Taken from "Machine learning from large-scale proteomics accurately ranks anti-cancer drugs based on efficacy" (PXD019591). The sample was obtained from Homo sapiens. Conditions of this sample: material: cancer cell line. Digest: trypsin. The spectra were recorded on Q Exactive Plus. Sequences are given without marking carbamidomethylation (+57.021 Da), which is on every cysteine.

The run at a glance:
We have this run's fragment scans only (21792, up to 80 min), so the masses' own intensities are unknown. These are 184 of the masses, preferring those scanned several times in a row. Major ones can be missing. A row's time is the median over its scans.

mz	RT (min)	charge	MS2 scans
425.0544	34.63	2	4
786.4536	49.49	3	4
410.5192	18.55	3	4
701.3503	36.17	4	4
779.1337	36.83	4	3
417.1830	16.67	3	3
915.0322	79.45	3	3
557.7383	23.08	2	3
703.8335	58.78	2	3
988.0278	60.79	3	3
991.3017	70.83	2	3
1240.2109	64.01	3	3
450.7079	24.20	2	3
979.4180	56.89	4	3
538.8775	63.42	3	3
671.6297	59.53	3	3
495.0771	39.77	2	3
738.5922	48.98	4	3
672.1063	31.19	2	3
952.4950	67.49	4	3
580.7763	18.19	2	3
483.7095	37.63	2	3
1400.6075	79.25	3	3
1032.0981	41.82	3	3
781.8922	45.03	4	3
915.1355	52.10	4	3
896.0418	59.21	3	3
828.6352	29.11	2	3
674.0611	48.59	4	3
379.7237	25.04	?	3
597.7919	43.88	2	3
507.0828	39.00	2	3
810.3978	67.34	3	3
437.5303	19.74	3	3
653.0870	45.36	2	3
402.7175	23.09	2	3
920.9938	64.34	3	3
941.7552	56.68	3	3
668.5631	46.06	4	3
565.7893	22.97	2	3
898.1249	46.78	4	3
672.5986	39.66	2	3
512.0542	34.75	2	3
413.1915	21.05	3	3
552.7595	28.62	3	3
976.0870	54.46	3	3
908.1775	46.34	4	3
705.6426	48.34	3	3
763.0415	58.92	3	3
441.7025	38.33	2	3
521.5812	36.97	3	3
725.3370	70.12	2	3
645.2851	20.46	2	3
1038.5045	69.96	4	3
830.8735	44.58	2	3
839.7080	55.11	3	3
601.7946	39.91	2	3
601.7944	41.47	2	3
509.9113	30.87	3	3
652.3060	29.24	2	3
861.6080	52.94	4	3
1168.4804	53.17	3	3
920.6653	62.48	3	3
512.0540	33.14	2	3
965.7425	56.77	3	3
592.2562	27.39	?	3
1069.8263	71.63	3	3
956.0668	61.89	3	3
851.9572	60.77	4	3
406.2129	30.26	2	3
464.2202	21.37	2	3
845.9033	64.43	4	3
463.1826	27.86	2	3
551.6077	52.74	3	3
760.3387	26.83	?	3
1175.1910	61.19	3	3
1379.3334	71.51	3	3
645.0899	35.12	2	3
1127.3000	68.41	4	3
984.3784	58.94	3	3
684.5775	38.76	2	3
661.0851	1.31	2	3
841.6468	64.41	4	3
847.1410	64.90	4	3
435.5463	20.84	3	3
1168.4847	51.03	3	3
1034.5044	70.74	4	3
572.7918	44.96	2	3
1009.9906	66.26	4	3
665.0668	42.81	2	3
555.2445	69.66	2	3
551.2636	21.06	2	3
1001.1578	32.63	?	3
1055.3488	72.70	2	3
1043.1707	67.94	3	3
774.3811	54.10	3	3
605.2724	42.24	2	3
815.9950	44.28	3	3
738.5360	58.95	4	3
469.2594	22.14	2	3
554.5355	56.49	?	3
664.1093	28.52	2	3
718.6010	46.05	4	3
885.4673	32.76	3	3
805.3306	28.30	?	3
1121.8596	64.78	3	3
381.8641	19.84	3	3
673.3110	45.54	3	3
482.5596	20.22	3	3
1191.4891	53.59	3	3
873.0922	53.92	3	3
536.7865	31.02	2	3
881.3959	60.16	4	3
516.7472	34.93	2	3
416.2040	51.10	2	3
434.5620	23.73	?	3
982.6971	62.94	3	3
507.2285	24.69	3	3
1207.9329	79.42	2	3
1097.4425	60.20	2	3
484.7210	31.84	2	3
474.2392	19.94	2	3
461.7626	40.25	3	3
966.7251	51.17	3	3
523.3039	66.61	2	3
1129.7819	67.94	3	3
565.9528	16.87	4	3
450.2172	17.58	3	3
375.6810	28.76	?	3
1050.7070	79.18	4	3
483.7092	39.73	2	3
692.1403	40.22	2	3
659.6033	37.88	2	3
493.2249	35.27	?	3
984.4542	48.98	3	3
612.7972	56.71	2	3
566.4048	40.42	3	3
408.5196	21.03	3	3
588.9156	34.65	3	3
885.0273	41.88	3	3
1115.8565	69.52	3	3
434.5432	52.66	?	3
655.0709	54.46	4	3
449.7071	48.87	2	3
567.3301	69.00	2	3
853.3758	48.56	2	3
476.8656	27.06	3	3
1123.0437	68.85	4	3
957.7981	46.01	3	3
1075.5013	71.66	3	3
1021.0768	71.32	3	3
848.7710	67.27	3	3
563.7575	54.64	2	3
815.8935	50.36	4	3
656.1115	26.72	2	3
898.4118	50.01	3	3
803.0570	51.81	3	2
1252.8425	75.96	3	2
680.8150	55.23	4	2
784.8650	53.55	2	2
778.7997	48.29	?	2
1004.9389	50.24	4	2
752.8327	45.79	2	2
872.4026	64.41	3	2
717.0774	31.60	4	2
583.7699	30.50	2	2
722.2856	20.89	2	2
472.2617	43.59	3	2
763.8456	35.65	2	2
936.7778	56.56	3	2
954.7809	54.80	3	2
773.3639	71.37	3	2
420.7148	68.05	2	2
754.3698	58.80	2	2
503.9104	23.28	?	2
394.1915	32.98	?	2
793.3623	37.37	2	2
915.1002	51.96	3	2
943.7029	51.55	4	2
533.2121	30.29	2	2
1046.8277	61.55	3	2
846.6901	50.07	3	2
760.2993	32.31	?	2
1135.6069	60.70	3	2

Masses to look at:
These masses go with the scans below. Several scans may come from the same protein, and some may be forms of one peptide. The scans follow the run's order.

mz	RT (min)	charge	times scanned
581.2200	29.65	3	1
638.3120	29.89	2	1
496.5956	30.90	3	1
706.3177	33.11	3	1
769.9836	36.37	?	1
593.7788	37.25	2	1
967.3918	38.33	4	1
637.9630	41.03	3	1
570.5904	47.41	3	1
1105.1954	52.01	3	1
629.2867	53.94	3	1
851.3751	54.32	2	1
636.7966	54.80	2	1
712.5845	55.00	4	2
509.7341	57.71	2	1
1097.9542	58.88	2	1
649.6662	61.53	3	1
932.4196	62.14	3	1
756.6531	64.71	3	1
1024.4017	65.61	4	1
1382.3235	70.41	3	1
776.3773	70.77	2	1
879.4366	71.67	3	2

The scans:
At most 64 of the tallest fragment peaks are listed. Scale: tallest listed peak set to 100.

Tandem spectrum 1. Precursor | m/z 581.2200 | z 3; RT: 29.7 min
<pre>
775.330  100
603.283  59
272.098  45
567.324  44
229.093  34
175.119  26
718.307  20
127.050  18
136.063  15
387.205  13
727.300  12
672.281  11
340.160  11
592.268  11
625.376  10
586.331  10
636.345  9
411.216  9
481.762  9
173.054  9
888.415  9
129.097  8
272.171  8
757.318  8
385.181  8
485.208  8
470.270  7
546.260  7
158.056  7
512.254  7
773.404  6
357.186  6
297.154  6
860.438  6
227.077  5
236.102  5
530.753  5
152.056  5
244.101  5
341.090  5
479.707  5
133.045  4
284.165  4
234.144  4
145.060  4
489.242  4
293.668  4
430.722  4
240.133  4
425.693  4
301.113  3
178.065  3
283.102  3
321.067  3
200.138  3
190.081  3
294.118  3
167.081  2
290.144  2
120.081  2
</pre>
Labelled peaks:
145.060: a2
173.054: b2
175.119: y1
272.171: y2
283.102: b3-18
284.165: y5^2
301.113: b3
387.205: y7-98^2
430.722: y8-98^2
470.270: y4
479.707: y8^2
512.254: y9-98^2
567.324: y5
592.268: y10-98^2
636.345: y6-98
672.281: y11-98^2
773.404: y7-98
860.438: y8-98
Best hit: GDQCCYSHS[Phospho]PPTPR, near certain, 99%
Protein: tRNA (guanine(26)-N(2))-dimethyltransferase (TRMT1, Q9NXH9)

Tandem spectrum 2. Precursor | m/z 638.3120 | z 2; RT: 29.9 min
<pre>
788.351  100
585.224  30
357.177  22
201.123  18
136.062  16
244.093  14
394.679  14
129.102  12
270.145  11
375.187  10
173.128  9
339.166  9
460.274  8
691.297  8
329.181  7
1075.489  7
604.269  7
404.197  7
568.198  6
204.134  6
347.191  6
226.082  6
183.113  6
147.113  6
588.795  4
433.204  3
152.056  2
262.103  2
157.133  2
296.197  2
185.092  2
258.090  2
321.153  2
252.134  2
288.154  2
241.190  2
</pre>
Labelled peaks:
129.102: y1-18
147.113: y1
173.128: a2
183.113: b2-18
185.092: int(PS)
201.123: b2
204.134: y2
244.093: int(SSS-18)
262.103: int(SSS)
270.145: b3-18
288.154: b3
347.191: a4
357.177: b4-18
375.187: b4
394.679: y8^2
433.204: y4
585.224: int(PSGNNN[Deamidated])
604.269: y6
691.297: y7
788.351: y8
1075.489: y11
Best hit: ISSSLPSGNNN[Deamidated]GK, very likely, 90% or ISSSLPSGNN[Deamidated]NGK, long shot, 10%
These differ only in where the modification sits.
Protein: Integrator complex subunit 12 (INTS12, Q96CB8)

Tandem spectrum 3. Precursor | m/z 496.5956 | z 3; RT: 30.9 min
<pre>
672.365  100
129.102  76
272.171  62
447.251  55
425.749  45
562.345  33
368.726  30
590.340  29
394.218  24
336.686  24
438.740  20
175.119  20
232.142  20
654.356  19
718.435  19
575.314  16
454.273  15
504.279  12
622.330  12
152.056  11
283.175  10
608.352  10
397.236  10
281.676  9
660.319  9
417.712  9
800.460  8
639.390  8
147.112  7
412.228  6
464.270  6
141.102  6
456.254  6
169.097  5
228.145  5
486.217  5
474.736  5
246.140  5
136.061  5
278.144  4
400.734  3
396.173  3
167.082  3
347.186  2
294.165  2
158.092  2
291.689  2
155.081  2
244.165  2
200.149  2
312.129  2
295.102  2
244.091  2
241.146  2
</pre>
Labelled peaks:
158.092: y1-17
175.119: y1
200.149: a2
228.145: b2
246.140: b5-98^2
336.686: y6^2
394.218: b4-98
400.734: y7^2
504.279: y4
575.314: y5
590.340: b6-98
654.356: y6-18
672.365: y6
718.435: b7-98
800.460: y7
Best hit: RAPS[Phospho]PVKPASLER, near certain, 99%
Protein: SH3 and multiple ankyrin repeat domains protein 3 (SHANK3, Q9BYB0)

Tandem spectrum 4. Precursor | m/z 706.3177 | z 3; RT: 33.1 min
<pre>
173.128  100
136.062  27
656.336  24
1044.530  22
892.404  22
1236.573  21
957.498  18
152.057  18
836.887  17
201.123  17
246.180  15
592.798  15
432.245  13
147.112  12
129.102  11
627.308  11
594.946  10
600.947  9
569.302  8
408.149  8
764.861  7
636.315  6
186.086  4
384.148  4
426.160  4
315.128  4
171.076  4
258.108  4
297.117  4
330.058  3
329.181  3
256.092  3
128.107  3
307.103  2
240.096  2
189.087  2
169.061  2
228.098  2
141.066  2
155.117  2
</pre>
Labelled peaks:
129.102: y1-18
147.112: y1
171.076: int(ST-18)
173.128: a2
186.086: int(QG)
189.087: int(ST)
201.123: b2
246.180: y2
329.181: b3
432.245: y4
569.302: y5
592.798: y12-98^2
636.315: y13-98^2
656.336: y6
957.498: y9
1044.530: y10
Best hit: SIQGSSTSSS[Phospho]ASSTLSHGEVK, likely, 65% or SIQGSSTSS[Phospho]SASSTLSHGEVK, long shot, 25%
These differ only in where the modification sits.
Protein: Disco-interacting protein 2 homolog B (DIP2B, Q9P265)

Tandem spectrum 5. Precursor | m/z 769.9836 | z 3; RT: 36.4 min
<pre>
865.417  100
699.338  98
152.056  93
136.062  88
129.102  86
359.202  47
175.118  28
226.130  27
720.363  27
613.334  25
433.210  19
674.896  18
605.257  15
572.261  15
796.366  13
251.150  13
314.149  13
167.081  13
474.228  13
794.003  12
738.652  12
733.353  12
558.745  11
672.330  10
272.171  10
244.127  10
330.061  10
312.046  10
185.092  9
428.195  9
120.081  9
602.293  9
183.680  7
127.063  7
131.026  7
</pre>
Labelled peaks:
120.081: Imm-F
175.118: y1
272.171: y2
359.202: y3
433.210: y8-98^2
474.228: y4
602.293: y5
605.257: b5
699.338: y6
733.353: b6
865.417: y8-98
Best hit: KTEMDKSPFNS[Phospho]PS[Phospho]PQDSPR, toss-up, 60% or KTEMDKS[Phospho]PFNSPS[Phospho]PQDSPR, toss-up, 40%
These differ only in where the modification sits.
Protein: Nuclear factor 1 C-type (NFIC, P08651)

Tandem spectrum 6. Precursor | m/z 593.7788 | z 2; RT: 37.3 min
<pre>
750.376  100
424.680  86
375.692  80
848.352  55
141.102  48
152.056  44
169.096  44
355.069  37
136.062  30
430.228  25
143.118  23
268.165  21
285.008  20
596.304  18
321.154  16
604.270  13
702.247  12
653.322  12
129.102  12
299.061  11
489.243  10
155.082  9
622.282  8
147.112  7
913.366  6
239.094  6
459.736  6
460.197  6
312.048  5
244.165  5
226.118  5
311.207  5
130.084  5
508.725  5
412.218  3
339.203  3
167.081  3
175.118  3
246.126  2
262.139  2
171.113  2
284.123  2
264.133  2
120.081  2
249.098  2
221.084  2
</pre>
Labelled peaks:
129.102: y1-18
130.084: y1-17
141.102: int(PA-28)
143.118: a2
147.112: y1
155.082: int(PG)
169.096: int(PA)
171.113: b2
226.118: int(APG)
262.139: y2
268.165: b3
284.123: int(PAD)
311.207: a4
339.203: b4
375.692: y8-98^2
412.218: y4-18
424.680: y8^2
430.228: y4
459.736: y10-98^2
460.197: y9^2
508.725: y10^2
596.304: y6-98
653.322: y7-98
750.376: y8-98
848.352: y8
Best hit: GLPAPGPS[Phospho]PADK, near certain, 99%
Protein: Actin nucleation-promoting factor WAS (WAS, P42768)

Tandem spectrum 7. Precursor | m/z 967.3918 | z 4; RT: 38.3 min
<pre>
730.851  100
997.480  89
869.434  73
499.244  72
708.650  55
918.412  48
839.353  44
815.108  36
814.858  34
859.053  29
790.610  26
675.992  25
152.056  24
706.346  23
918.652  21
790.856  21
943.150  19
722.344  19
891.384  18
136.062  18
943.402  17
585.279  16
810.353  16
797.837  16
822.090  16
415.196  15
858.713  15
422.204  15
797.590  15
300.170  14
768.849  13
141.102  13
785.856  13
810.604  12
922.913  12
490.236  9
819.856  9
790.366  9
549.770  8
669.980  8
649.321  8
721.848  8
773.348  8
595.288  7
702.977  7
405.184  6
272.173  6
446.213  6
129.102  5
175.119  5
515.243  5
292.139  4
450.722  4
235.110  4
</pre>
Labelled peaks:
175.119: y1
272.173: a2
292.139: int(PGH)
300.170: b2
415.196: b3
422.204: y9^2
450.722: y10^2
490.236: y11-18^2
499.244: y11^2
549.770: y12^2
585.279: y13^2
595.288: b5-98
649.321: y7
706.346: y8
708.650: y22^3
721.848: y16-18^2
722.344: y16-17^2
730.851: y16^2
891.384: y28^3
997.480: y11
Best hit: IWDPT[Phospho]PSHT[Phospho]PAGAAT[Phospho]PGRGDT[Phospho]PGHATPGHGGATSSAR, long shot, 25% or IWDPT[Phospho]PS[Phospho]HT[Phospho]PAGAATPGRGDT[Phospho]PGHATPGHGGATSSAR, long shot, 15% or IWDPT[Phospho]PS[Phospho]HTPAGAAT[Phospho]PGRGDT[Phospho]PGHATPGHGGATSSAR, long shot, 10% or IWDPTPS[Phospho]HT[Phospho]PAGAAT[Phospho]PGRGDT[Phospho]PGHATPGHGGATSSAR, long shot, 10% or other, toss-up, 40%
These differ only in where the modification sits.
Protein: Splicing factor 3B subunit 1 (SF3B1, O75533), if the peptide is right

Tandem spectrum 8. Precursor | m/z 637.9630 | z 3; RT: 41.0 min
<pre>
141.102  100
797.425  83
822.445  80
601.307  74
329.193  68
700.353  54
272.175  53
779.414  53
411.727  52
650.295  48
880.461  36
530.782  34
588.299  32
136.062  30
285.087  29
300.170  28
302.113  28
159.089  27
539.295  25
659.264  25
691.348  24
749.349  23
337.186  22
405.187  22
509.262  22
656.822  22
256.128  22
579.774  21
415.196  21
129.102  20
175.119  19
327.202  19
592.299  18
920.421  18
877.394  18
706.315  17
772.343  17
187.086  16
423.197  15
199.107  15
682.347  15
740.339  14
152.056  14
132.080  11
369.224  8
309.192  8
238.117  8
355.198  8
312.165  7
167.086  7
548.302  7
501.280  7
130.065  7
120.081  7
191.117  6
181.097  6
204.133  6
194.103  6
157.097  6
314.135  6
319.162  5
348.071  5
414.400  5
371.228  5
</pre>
Labelled peaks:
159.089: Imm-W
175.119: y1
181.097: int(PT-18)
199.107: int(PT)
238.117: int(TPG-18)
256.128: int(TPG)
272.175: a2
300.170: b2
302.113: int(WD)
312.165: y3-17
314.135: int(DPT)
329.193: y3
415.196: b3
423.197: int(TPSH)
501.280: y5
509.262: y11-98^2
601.307: y13-98^2
650.295: y13^2
700.353: y15-98^2
740.339: y15-18^2
749.349: y15^2
779.414: y9-18
797.425: y9
880.461: y10-98
Best hit: IWDPTPSHT[Phospho]PAGAATPGR, likely, 70% or IWDPTPSHTPAGAAT[Phospho]PGR, long shot, 30%
These differ only in where the modification sits.
Protein: Splicing factor 3B subunit 1 (SF3B1, O75533)

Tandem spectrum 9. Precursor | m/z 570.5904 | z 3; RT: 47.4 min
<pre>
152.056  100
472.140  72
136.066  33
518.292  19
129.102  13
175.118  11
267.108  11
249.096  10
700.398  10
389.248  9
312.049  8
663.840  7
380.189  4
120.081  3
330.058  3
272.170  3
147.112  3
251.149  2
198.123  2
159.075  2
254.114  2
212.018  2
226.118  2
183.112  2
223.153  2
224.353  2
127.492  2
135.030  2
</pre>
Labelled peaks:
175.118: y1
249.096: b2-18
267.108: b2
380.189: b3
389.248: y3
518.292: y4
700.398: y6-98
Best hit: EHISAENMS[Phospho]LETLR, very likely, 85% or other, long shot, 15%
Protein: DNA repair protein XRCC4 (XRCC4, Q13426)

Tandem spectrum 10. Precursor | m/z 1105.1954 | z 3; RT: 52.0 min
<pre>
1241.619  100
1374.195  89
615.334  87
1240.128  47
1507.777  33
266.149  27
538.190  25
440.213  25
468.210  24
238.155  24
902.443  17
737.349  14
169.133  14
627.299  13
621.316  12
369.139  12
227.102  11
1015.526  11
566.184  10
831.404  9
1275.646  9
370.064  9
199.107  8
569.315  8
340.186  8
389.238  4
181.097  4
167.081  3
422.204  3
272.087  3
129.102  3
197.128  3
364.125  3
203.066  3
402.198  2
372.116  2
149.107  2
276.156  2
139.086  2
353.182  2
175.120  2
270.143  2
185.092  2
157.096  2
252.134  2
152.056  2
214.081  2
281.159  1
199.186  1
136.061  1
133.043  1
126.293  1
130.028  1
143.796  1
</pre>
Labelled peaks:
129.102: y1-18
157.096: int(PS-28)
167.081: int(PS-18)
169.133: int(PV-28)
181.097: int(PT-18)
185.092: int(PS)
197.128: int(PV)
199.107: int(PT)
203.066: b2
227.102: int(PE)
252.134: int(PTA-18)
270.143: int(PTA)
272.087: b3-98
276.156: y2
340.186: int(PEL)
364.125: int(S[Phospho]PV)
369.139: b4-98
370.064: b3
389.238: y3
468.210: b5-98
538.190: a5
566.184: b5
615.334: y5
621.316: y11^2
627.299: int(PELATD)
737.349: b8-98
831.404: y7
902.443: y8
1015.526: y9
1240.128: y25^2
1241.619: y11
1275.646: y26^2
Best hit: SDS[Phospho]PVPTAPTSGGPKPSTASAVPELATDPELEK, very likely, 85% or other, long shot, 15%
Protein: N(6)-adenosine-methyltransferase catalytic subunit METTL3 (METTL3, Q86U44)

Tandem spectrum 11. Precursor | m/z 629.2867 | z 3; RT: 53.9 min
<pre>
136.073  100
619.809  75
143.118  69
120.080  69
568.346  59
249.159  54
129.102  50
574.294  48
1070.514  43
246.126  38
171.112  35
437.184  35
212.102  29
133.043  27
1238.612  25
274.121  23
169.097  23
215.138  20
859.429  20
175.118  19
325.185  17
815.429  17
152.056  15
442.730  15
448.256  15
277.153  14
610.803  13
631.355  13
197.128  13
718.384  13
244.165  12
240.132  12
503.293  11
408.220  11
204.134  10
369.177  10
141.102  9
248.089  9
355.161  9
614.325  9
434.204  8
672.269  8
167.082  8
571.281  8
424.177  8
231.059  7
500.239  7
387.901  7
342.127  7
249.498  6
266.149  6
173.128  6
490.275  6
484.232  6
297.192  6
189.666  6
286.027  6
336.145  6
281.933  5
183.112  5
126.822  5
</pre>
Labelled peaks:
133.043: Imm-C(cam)
136.073: Imm-Y
175.118: y1
240.132: int(PAA)
249.159: a2
277.153: b2
355.161: int(PAAD)
408.220: y7^2
437.184: b3
442.730: y8-98^2
500.239: y9-98^2
503.293: y4
571.281: y11-98^2
614.325: y5-17
619.809: y12-98^2
631.355: y5
718.384: y6
815.429: y7
1238.612: y12-98
Best hit: YLCIPAADS[Phospho]PSQNLTR, near certain, 99%
Protein: Dual specificity protein phosphatase 22 (DUSP22, Q9NRW4)

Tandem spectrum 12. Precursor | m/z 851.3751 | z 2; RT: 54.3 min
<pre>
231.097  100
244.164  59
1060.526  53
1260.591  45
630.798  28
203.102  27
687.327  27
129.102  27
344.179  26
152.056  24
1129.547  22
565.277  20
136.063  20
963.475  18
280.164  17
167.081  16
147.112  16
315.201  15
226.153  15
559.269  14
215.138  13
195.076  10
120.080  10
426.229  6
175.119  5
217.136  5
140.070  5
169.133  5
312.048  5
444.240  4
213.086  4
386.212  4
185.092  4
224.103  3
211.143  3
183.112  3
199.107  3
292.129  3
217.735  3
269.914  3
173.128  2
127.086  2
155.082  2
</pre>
Labelled peaks:
129.102: y1-18
147.112: y1
203.102: a2
211.143: int(PL)
213.086: b2-18
226.153: y2-18
231.097: b2
244.164: y2
292.129: int(YQ)
315.201: y3
344.179: b3
426.229: y4-18
444.240: y4
559.269: y5
565.277: y10-98^2
630.798: y11-98^2
687.327: y6
963.475: y8
1060.526: y9
1129.547: y10-98
1260.591: y11-98
Best hit: TEIMS[Phospho]PLYQDEAPK, near certain, 99%
Protein: pre-rRNA 2'-O-ribose RNA methyltransferase FTSJ3 (FTSJ3, Q8IY81)

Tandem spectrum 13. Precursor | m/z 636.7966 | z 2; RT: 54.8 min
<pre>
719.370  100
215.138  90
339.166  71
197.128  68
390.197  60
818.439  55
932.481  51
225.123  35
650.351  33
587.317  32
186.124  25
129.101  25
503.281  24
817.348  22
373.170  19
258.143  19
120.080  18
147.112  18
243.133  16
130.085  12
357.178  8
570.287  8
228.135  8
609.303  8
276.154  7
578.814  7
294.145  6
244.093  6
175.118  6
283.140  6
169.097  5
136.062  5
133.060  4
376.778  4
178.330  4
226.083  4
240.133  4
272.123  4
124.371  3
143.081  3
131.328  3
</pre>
Labelled peaks:
120.080: Imm-F
129.101: y1-18
130.085: y1-17
147.112: y1
215.138: a2
225.123: b2-18
226.083: int(NE-18)
228.135: int(LN)
243.133: b2
244.093: int(NE)
258.143: y2-18
276.154: y2
339.166: b3-18
357.178: b3
373.170: y3-17
390.197: y3
503.281: y4
650.351: y5
719.370: y6-98
817.348: y6
818.439: y7-98
932.481: y8-98
Best hit: ELNVS[Phospho]FINEK, near certain, 99%
Protein: Choline-phosphate cytidylyltransferase A (PCYT1A, P49585) (or a close relative)

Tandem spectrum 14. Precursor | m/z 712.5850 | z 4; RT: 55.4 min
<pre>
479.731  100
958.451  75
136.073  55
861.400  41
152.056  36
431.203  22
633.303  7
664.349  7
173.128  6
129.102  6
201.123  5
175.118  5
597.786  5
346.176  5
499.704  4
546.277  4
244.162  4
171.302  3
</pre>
Labelled peaks:
173.128: a2
175.118: y1
201.123: b2
346.176: b3-18
431.203: y7^2
479.731: y8^2
546.277: y4
633.303: y5
861.400: y7
958.451: y8
Best hit: LSYPPHSVS[Phospho]PTDINTSLPPMSSFHR, toss-up, 55% or LSYPPHS[Phospho]VSPTDINTSLPPMSSFHR, long shot, 10% or LSYPPHSVSPTDINTS[Phospho]LPPMSSFHR, long shot, 10% or LSYPPHSVSPT[Phospho]DINTSLPPMSSFHR, long shot, 5% or other, long shot, 20%
These differ only in where the modification sits.
Protein: Transcription factor 12 (TCF12, Q99081), if the peptide is right

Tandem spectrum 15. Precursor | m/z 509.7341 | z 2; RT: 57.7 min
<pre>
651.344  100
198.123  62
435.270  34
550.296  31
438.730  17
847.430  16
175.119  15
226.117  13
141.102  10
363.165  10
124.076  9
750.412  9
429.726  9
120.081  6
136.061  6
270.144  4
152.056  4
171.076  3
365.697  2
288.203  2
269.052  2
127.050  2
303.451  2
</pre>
Labelled peaks:
120.081: Imm-F
171.076: b2-98
175.119: y1
269.052: b2
270.144: b3-98
288.203: y2
435.270: y3
550.296: y4
651.344: y5
750.412: y6
Best hit: TS[Phospho]VTDFLR, toss-up, 55% or T[Phospho]SVTDFLR, toss-up, 45%
These differ only in where the modification sits.
Protein: pre-rRNA 2'-O-ribose RNA methyltransferase FTSJ3 (FTSJ3, Q8IY81)

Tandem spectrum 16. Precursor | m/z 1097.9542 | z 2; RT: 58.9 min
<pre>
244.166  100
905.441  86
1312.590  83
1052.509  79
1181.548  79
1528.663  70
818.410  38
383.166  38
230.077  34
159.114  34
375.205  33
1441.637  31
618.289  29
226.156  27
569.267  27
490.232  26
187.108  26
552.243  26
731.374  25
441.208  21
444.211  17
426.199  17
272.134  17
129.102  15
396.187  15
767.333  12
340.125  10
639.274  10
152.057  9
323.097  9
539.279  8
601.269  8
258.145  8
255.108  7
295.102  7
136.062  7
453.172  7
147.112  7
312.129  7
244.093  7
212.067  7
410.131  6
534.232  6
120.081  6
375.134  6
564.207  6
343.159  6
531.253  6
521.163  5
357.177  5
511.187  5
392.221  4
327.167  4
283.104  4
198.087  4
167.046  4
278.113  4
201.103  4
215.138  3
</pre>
Labelled peaks:
120.081: Imm-F
129.102: y1-18
147.112: y1
159.114: a2
187.108: b2
226.156: y2-18
244.093: int(QD)
244.166: y2
258.145: b3
327.167: b4-98
357.177: int(LQD)
375.134: int(QDM)
375.205: y3
441.208: b5-98
444.211: int(SLQD)
490.232: y4
569.267: b6-98
601.269: y5-17
618.289: y5
731.374: y6
818.410: y7
905.441: y8
1052.509: y9
1181.548: y10
1312.590: y11
1441.637: y12
1528.663: y13
Best hit: SVAS[Phospho]NQSEMEFSSLQDMPK, near certain, 99%
Protein: Cell cycle and apoptosis regulator protein 2 (CCAR2, Q8N163)

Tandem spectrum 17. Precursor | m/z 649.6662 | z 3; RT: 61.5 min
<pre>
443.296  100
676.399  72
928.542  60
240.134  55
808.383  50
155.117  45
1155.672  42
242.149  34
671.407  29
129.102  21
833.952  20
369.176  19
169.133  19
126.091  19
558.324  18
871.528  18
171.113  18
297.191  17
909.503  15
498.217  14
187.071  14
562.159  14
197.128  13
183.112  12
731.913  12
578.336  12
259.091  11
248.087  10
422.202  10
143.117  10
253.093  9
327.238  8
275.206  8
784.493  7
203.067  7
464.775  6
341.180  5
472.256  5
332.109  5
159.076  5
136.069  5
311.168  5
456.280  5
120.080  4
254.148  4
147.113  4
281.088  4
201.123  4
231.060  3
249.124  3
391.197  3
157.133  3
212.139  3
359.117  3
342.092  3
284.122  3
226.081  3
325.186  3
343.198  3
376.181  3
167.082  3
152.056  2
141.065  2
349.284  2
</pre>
Labelled peaks:
129.102: y1-18
143.117: int(LG-28)
147.113: y1
159.076: int(GE-28)
169.133: int(PV-28)
171.113: int(LG)
183.112: b2-98
187.071: int(GE)
197.128: int(PV)
201.123: int(SL)
240.134: b3-98
253.093: a2
254.148: int(PVG)
259.091: int(EE)
275.206: y2
281.088: b2
284.122: int(DPA)
297.191: int(PAK)
311.168: int(PVGG)
369.176: b4-98
443.296: y4
464.775: y9^2
498.217: b5-98
558.324: y5
578.336: y12^2
671.407: y6
676.399: y14^2
731.913: y15-18^2
784.493: y7
808.383: b9-98
833.952: y17^2
871.528: y8
928.542: y9
1155.672: y12
Best hit: S[Phospho]LGEEPVGGLGSLLDPAKK, near certain, 99%
Protein: SH3 and multiple ankyrin repeat domains protein 3 (SHANK3, Q9BYB0)

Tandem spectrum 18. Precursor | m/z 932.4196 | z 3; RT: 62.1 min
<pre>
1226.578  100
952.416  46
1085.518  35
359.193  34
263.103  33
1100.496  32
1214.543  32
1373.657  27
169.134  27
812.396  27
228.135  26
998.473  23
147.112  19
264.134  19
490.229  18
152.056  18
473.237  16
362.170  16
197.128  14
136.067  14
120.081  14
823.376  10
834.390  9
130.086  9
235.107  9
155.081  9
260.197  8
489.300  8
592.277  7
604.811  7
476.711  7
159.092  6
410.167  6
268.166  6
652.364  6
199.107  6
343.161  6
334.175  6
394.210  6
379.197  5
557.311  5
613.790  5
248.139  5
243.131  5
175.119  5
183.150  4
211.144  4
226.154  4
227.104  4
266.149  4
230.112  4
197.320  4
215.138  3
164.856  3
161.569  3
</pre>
Labelled peaks:
130.086: y1-17
147.112: y1
159.092: Imm-W
169.134: a2
197.128: b2
260.197: y2
266.149: b3-98
268.166: int(PVA)
489.300: y4
557.311: b6-98
652.364: y5
812.396: y6
823.376: b8
952.416: b9
998.473: y7
1085.518: y8
1214.543: y9
Best hit: VPS[Phospho]PPPPAEMSSGPVAESWCYTQIK, near certain, 98%
Protein: Speckle-type POZ protein (SPOP, O43791)

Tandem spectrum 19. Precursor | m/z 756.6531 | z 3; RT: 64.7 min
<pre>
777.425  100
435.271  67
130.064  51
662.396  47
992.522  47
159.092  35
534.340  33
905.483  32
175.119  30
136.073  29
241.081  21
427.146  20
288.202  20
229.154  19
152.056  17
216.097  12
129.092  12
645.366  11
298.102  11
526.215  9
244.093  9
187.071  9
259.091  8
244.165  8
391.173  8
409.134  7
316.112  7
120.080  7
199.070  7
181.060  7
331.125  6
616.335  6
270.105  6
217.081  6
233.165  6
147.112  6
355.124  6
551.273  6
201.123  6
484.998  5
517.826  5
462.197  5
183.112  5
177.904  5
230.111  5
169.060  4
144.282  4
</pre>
Labelled peaks:
120.080: Imm-F
136.073: Imm-Y
159.092: Imm-W
169.060: b2-18
175.119: y1
187.071: b2
199.070: int(SE-18)
216.097: int(SQ)
217.081: int(SE)
241.081: int(EE-18)
244.093: int(QD)
259.091: int(EE)
288.202: y2
298.102: b3-18
316.112: b3
331.125: int(SQD)
427.146: b4-18
435.271: y3
526.215: b5-18
534.340: y4
645.366: y5-17
662.396: y5
777.425: y6
905.483: y7
992.522: y8
Best hit: EGEEVYS[Phospho]WSESQDQVFLR, toss-up, 50% or EGEEVYSWS[Phospho]ESQDQVFLR, long shot, 30% or EGEEVY[Phospho]SWSESQDQVFLR, long shot, 10%
These differ only in where the modification sits.
Protein: Integrator complex subunit 1 (INTS1, Q8N201)

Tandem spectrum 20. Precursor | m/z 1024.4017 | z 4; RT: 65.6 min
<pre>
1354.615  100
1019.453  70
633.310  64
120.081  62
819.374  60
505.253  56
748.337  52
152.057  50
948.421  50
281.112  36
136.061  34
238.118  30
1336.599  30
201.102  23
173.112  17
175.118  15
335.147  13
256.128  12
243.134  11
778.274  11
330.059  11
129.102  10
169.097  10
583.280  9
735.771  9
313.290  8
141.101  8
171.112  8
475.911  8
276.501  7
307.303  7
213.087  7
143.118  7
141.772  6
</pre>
Labelled peaks:
141.101: int(AP-28)
143.118: int(GL-28)
169.097: int(AP)
171.112: int(GL)
175.118: y1
213.087: int(DP)
243.134: int(LE)
335.147: y2
505.253: y4
583.280: b5
633.310: y5
748.337: y6
819.374: y7
948.421: y8
1019.453: y9
1336.599: b12-18
1354.615: b12
Best hit: EAPERPSLEDTEPSDS[Phospho]GDEMMDPAS[Phospho]LEAEADQGLCR, long shot, 30% or EAPERPSLEDTEPS[Phospho]DSGDEMMDPAS[Phospho]LEAEADQGLCR, long shot, 20% or EAPERPSLEDTEPS[Phospho]DS[Phospho]GDEMMDPASLEAEADQGLCR, long shot, 15% or EAPERPS[Phospho]LEDTEPSDSGDEMMDPAS[Phospho]LEAEADQGLCR, long shot, 5% or other, long shot, 30%
These differ only in where the modification sits.
Protein: Non-structural maintenance of chromosomes element 4 homolog A (NSMCE4A, Q9NXX6), if the peptide is right

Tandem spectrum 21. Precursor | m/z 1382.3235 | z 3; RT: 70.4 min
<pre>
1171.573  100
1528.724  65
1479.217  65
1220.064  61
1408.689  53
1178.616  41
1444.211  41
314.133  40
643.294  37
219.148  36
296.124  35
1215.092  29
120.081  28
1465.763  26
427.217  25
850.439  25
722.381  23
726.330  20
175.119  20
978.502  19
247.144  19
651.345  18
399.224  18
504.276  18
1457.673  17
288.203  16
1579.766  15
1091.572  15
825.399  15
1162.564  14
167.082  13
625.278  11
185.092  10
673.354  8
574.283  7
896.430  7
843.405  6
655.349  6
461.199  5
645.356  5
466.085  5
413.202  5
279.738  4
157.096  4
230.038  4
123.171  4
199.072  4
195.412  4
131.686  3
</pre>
Labelled peaks:
120.081: Imm-F
157.096: int(PS-28)
167.082: int(PS-18)
175.119: y1
185.092: int(PS)
219.148: a2
247.144: b2
288.203: y2
296.124: int(PSE-18)
314.133: int(PSE)
427.217: int(PSEI)
461.199: int(FPSE)
504.276: y4
643.294: int(PSEITD)
645.356: a6
651.345: y5
655.349: b6-18
673.354: b6
722.381: y6
843.405: y15-18^2
850.439: y7
978.502: y8
1171.573: y22-98^2
1178.616: y10
1215.092: y23-98^2
1408.689: y27-98^2
1444.211: y28-98^2
1457.673: y27^2
1465.763: y13
1579.766: y31-98^2
Best hit: VFPSEITDTVAASTAQSPGMNLSHS[Phospho]ASSLSLQQAFSELR, toss-up, 40% or VFPSEITDTVAASTAQSPGMNLS[Phospho]HSASSLSLQQAFSELR, long shot, 35% or other, long shot, 25%
These differ only in where the modification sits.
Protein: Serine/threonine-protein kinase WNK1 (WNK1, Q9H4A3), if the peptide is right

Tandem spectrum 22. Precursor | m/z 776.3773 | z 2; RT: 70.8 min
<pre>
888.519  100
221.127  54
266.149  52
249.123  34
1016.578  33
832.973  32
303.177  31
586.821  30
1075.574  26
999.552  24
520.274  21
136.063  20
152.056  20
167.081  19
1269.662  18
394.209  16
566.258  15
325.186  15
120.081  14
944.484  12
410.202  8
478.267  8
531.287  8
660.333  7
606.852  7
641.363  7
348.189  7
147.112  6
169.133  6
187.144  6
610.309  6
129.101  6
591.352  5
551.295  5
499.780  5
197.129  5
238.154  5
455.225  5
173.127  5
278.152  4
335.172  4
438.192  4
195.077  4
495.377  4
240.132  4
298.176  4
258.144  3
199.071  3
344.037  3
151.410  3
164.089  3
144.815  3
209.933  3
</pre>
Labelled peaks:
129.101: y1-18
147.112: y1
278.152: y2
298.176: int(PSL)
325.186: int(PVQ)
478.267: y4
566.258: b6-98
591.352: y5
606.852: y11^2
641.363: y12-98^2
888.519: y8
999.552: y9-17
1016.578: y9
Best hit: DGS[Phospho]PVQPSLLSLMK, near certain, 99%
Protein: Methylcytosine dioxygenase TET1 (TET1, Q8NFU7)

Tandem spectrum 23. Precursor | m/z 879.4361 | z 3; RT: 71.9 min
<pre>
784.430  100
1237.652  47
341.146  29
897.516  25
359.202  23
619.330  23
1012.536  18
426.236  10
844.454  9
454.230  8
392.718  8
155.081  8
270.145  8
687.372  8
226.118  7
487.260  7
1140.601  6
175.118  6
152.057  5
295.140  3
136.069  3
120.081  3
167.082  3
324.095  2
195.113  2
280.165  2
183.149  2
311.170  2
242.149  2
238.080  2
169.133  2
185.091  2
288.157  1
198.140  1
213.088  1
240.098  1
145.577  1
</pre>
Labelled peaks:
120.081: Imm-F
155.081: int(PG)
167.082: int(PS-18)
175.118: y1
185.091: int(PS)
226.118: int(QP)
242.149: int(LQ)
270.145: b3-18
288.157: b3
324.095: int(S[Phospho]VG)
341.146: int(PGAD)
359.202: y3
392.718: y7^2
426.236: int(PSLQ)
454.230: int(PGADL)
487.260: y4
619.330: y12^2
687.372: y6
784.430: y7
844.454: b9-98
897.516: y8
1012.536: y9
1140.601: y11
1237.652: y12
Best hit: STVFLS[Phospho]VGAIEGSAPGADLPSLQPSR, likely, 65% or S[Phospho]TVFLSVGAIEGSAPGADLPSLQPSR, long shot, 10% or STVFLSVGAIEGS[Phospho]APGADLPSLQPSR, long shot, 10% or other, long shot, 15%
These differ only in where the modification sits.
Protein: SH3 and multiple ankyrin repeat domains protein 3 (SHANK3, Q9BYB0)

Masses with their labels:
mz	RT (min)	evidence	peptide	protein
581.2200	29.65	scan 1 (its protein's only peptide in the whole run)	GDQCCYSHS[Phospho]PPTPR	TRMT1 (rests on one peptide)
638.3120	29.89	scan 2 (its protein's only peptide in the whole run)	ISSSLPSGNNN[Deamidated]GK (site uncertain)	INTS12 (rests on one peptide)
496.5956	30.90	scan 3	RAPS[Phospho]PVKPASLER	SHANK3
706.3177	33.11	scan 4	SIQGSSTSSS[Phospho]ASSTLSHGEVK (site uncertain)	DIP2B
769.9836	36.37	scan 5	KTEMDKSPFNS[Phospho]PS[Phospho]PQDSPR (site uncertain)	NFIC
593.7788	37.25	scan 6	GLPAPGPS[Phospho]PADK	WAS
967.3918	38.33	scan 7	IWDPT[Phospho]PSHT[Phospho]PAGAAT[Phospho]PGRGDT[Phospho]PGHATPGHGGATSSAR (only a guess)	SF3B1, if the peptide is right
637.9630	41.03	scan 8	IWDPTPSHT[Phospho]PAGAATPGR (site uncertain)	SF3B1
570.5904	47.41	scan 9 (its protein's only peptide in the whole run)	EHISAENMS[Phospho]LETLR	XRCC4 (rests on one peptide)
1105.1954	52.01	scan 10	SDS[Phospho]PVPTAPTSGGPKPSTASAVPELATDPELEK	METTL3
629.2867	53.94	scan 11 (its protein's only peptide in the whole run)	YLCIPAADS[Phospho]PSQNLTR	DUSP22 (rests on one peptide)
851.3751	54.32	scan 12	TEIMS[Phospho]PLYQDEAPK	FTSJ3
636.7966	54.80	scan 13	ELNVS[Phospho]FINEK	PCYT1A (or a close relative)
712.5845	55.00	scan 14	LSYPPHSVS[Phospho]PTDINTSLPPMSSFHR (uncertain)	TCF12, if the peptide is right
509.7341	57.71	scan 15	TS[Phospho]VTDFLR (site uncertain)	FTSJ3
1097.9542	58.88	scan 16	SVAS[Phospho]NQSEMEFSSLQDMPK	CCAR2
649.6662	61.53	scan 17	S[Phospho]LGEEPVGGLGSLLDPAKK	SHANK3
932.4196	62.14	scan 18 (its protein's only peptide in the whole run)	VPS[Phospho]PPPPAEMSSGPVAESWCYTQIK	SPOP (rests on one peptide)
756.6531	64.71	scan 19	EGEEVYS[Phospho]WSESQDQVFLR (site uncertain)	INTS1
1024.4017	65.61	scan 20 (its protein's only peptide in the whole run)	EAPERPSLEDTEPSDS[Phospho]GDEMMDPAS[Phospho]LEAEADQGLCR (only a guess)	NSMCE4A, if the peptide is right (rests on one peptide)
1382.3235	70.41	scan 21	VFPSEITDTVAASTAQSPGMNLSHS[Phospho]ASSLSLQQAFSELR (only a guess)	WNK1, if the peptide is right
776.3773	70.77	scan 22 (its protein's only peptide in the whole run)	DGS[Phospho]PVQPSLLSLMK	TET1 (rests on one peptide)
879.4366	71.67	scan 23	STVFLS[Phospho]VGAIEGSAPGADLPSLQPSR (site uncertain)	SHANK3

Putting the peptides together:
- Scans 3, 17 and 23: 3 peptides of SH3 and multiple ankyrin repeat domains protein 3 (SHANK3, Q9BYB0). These scans cover residues 1101-1126, 1585-1603 and 1649-1661 of its 1806 residues.
- Scans 12 and 15: 2 peptides of pre-rRNA 2'-O-ribose RNA methyltransferase FTSJ3 (FTSJ3, Q8IY81). These scans cover residues 252-259 and 580-593 of its 847 residues.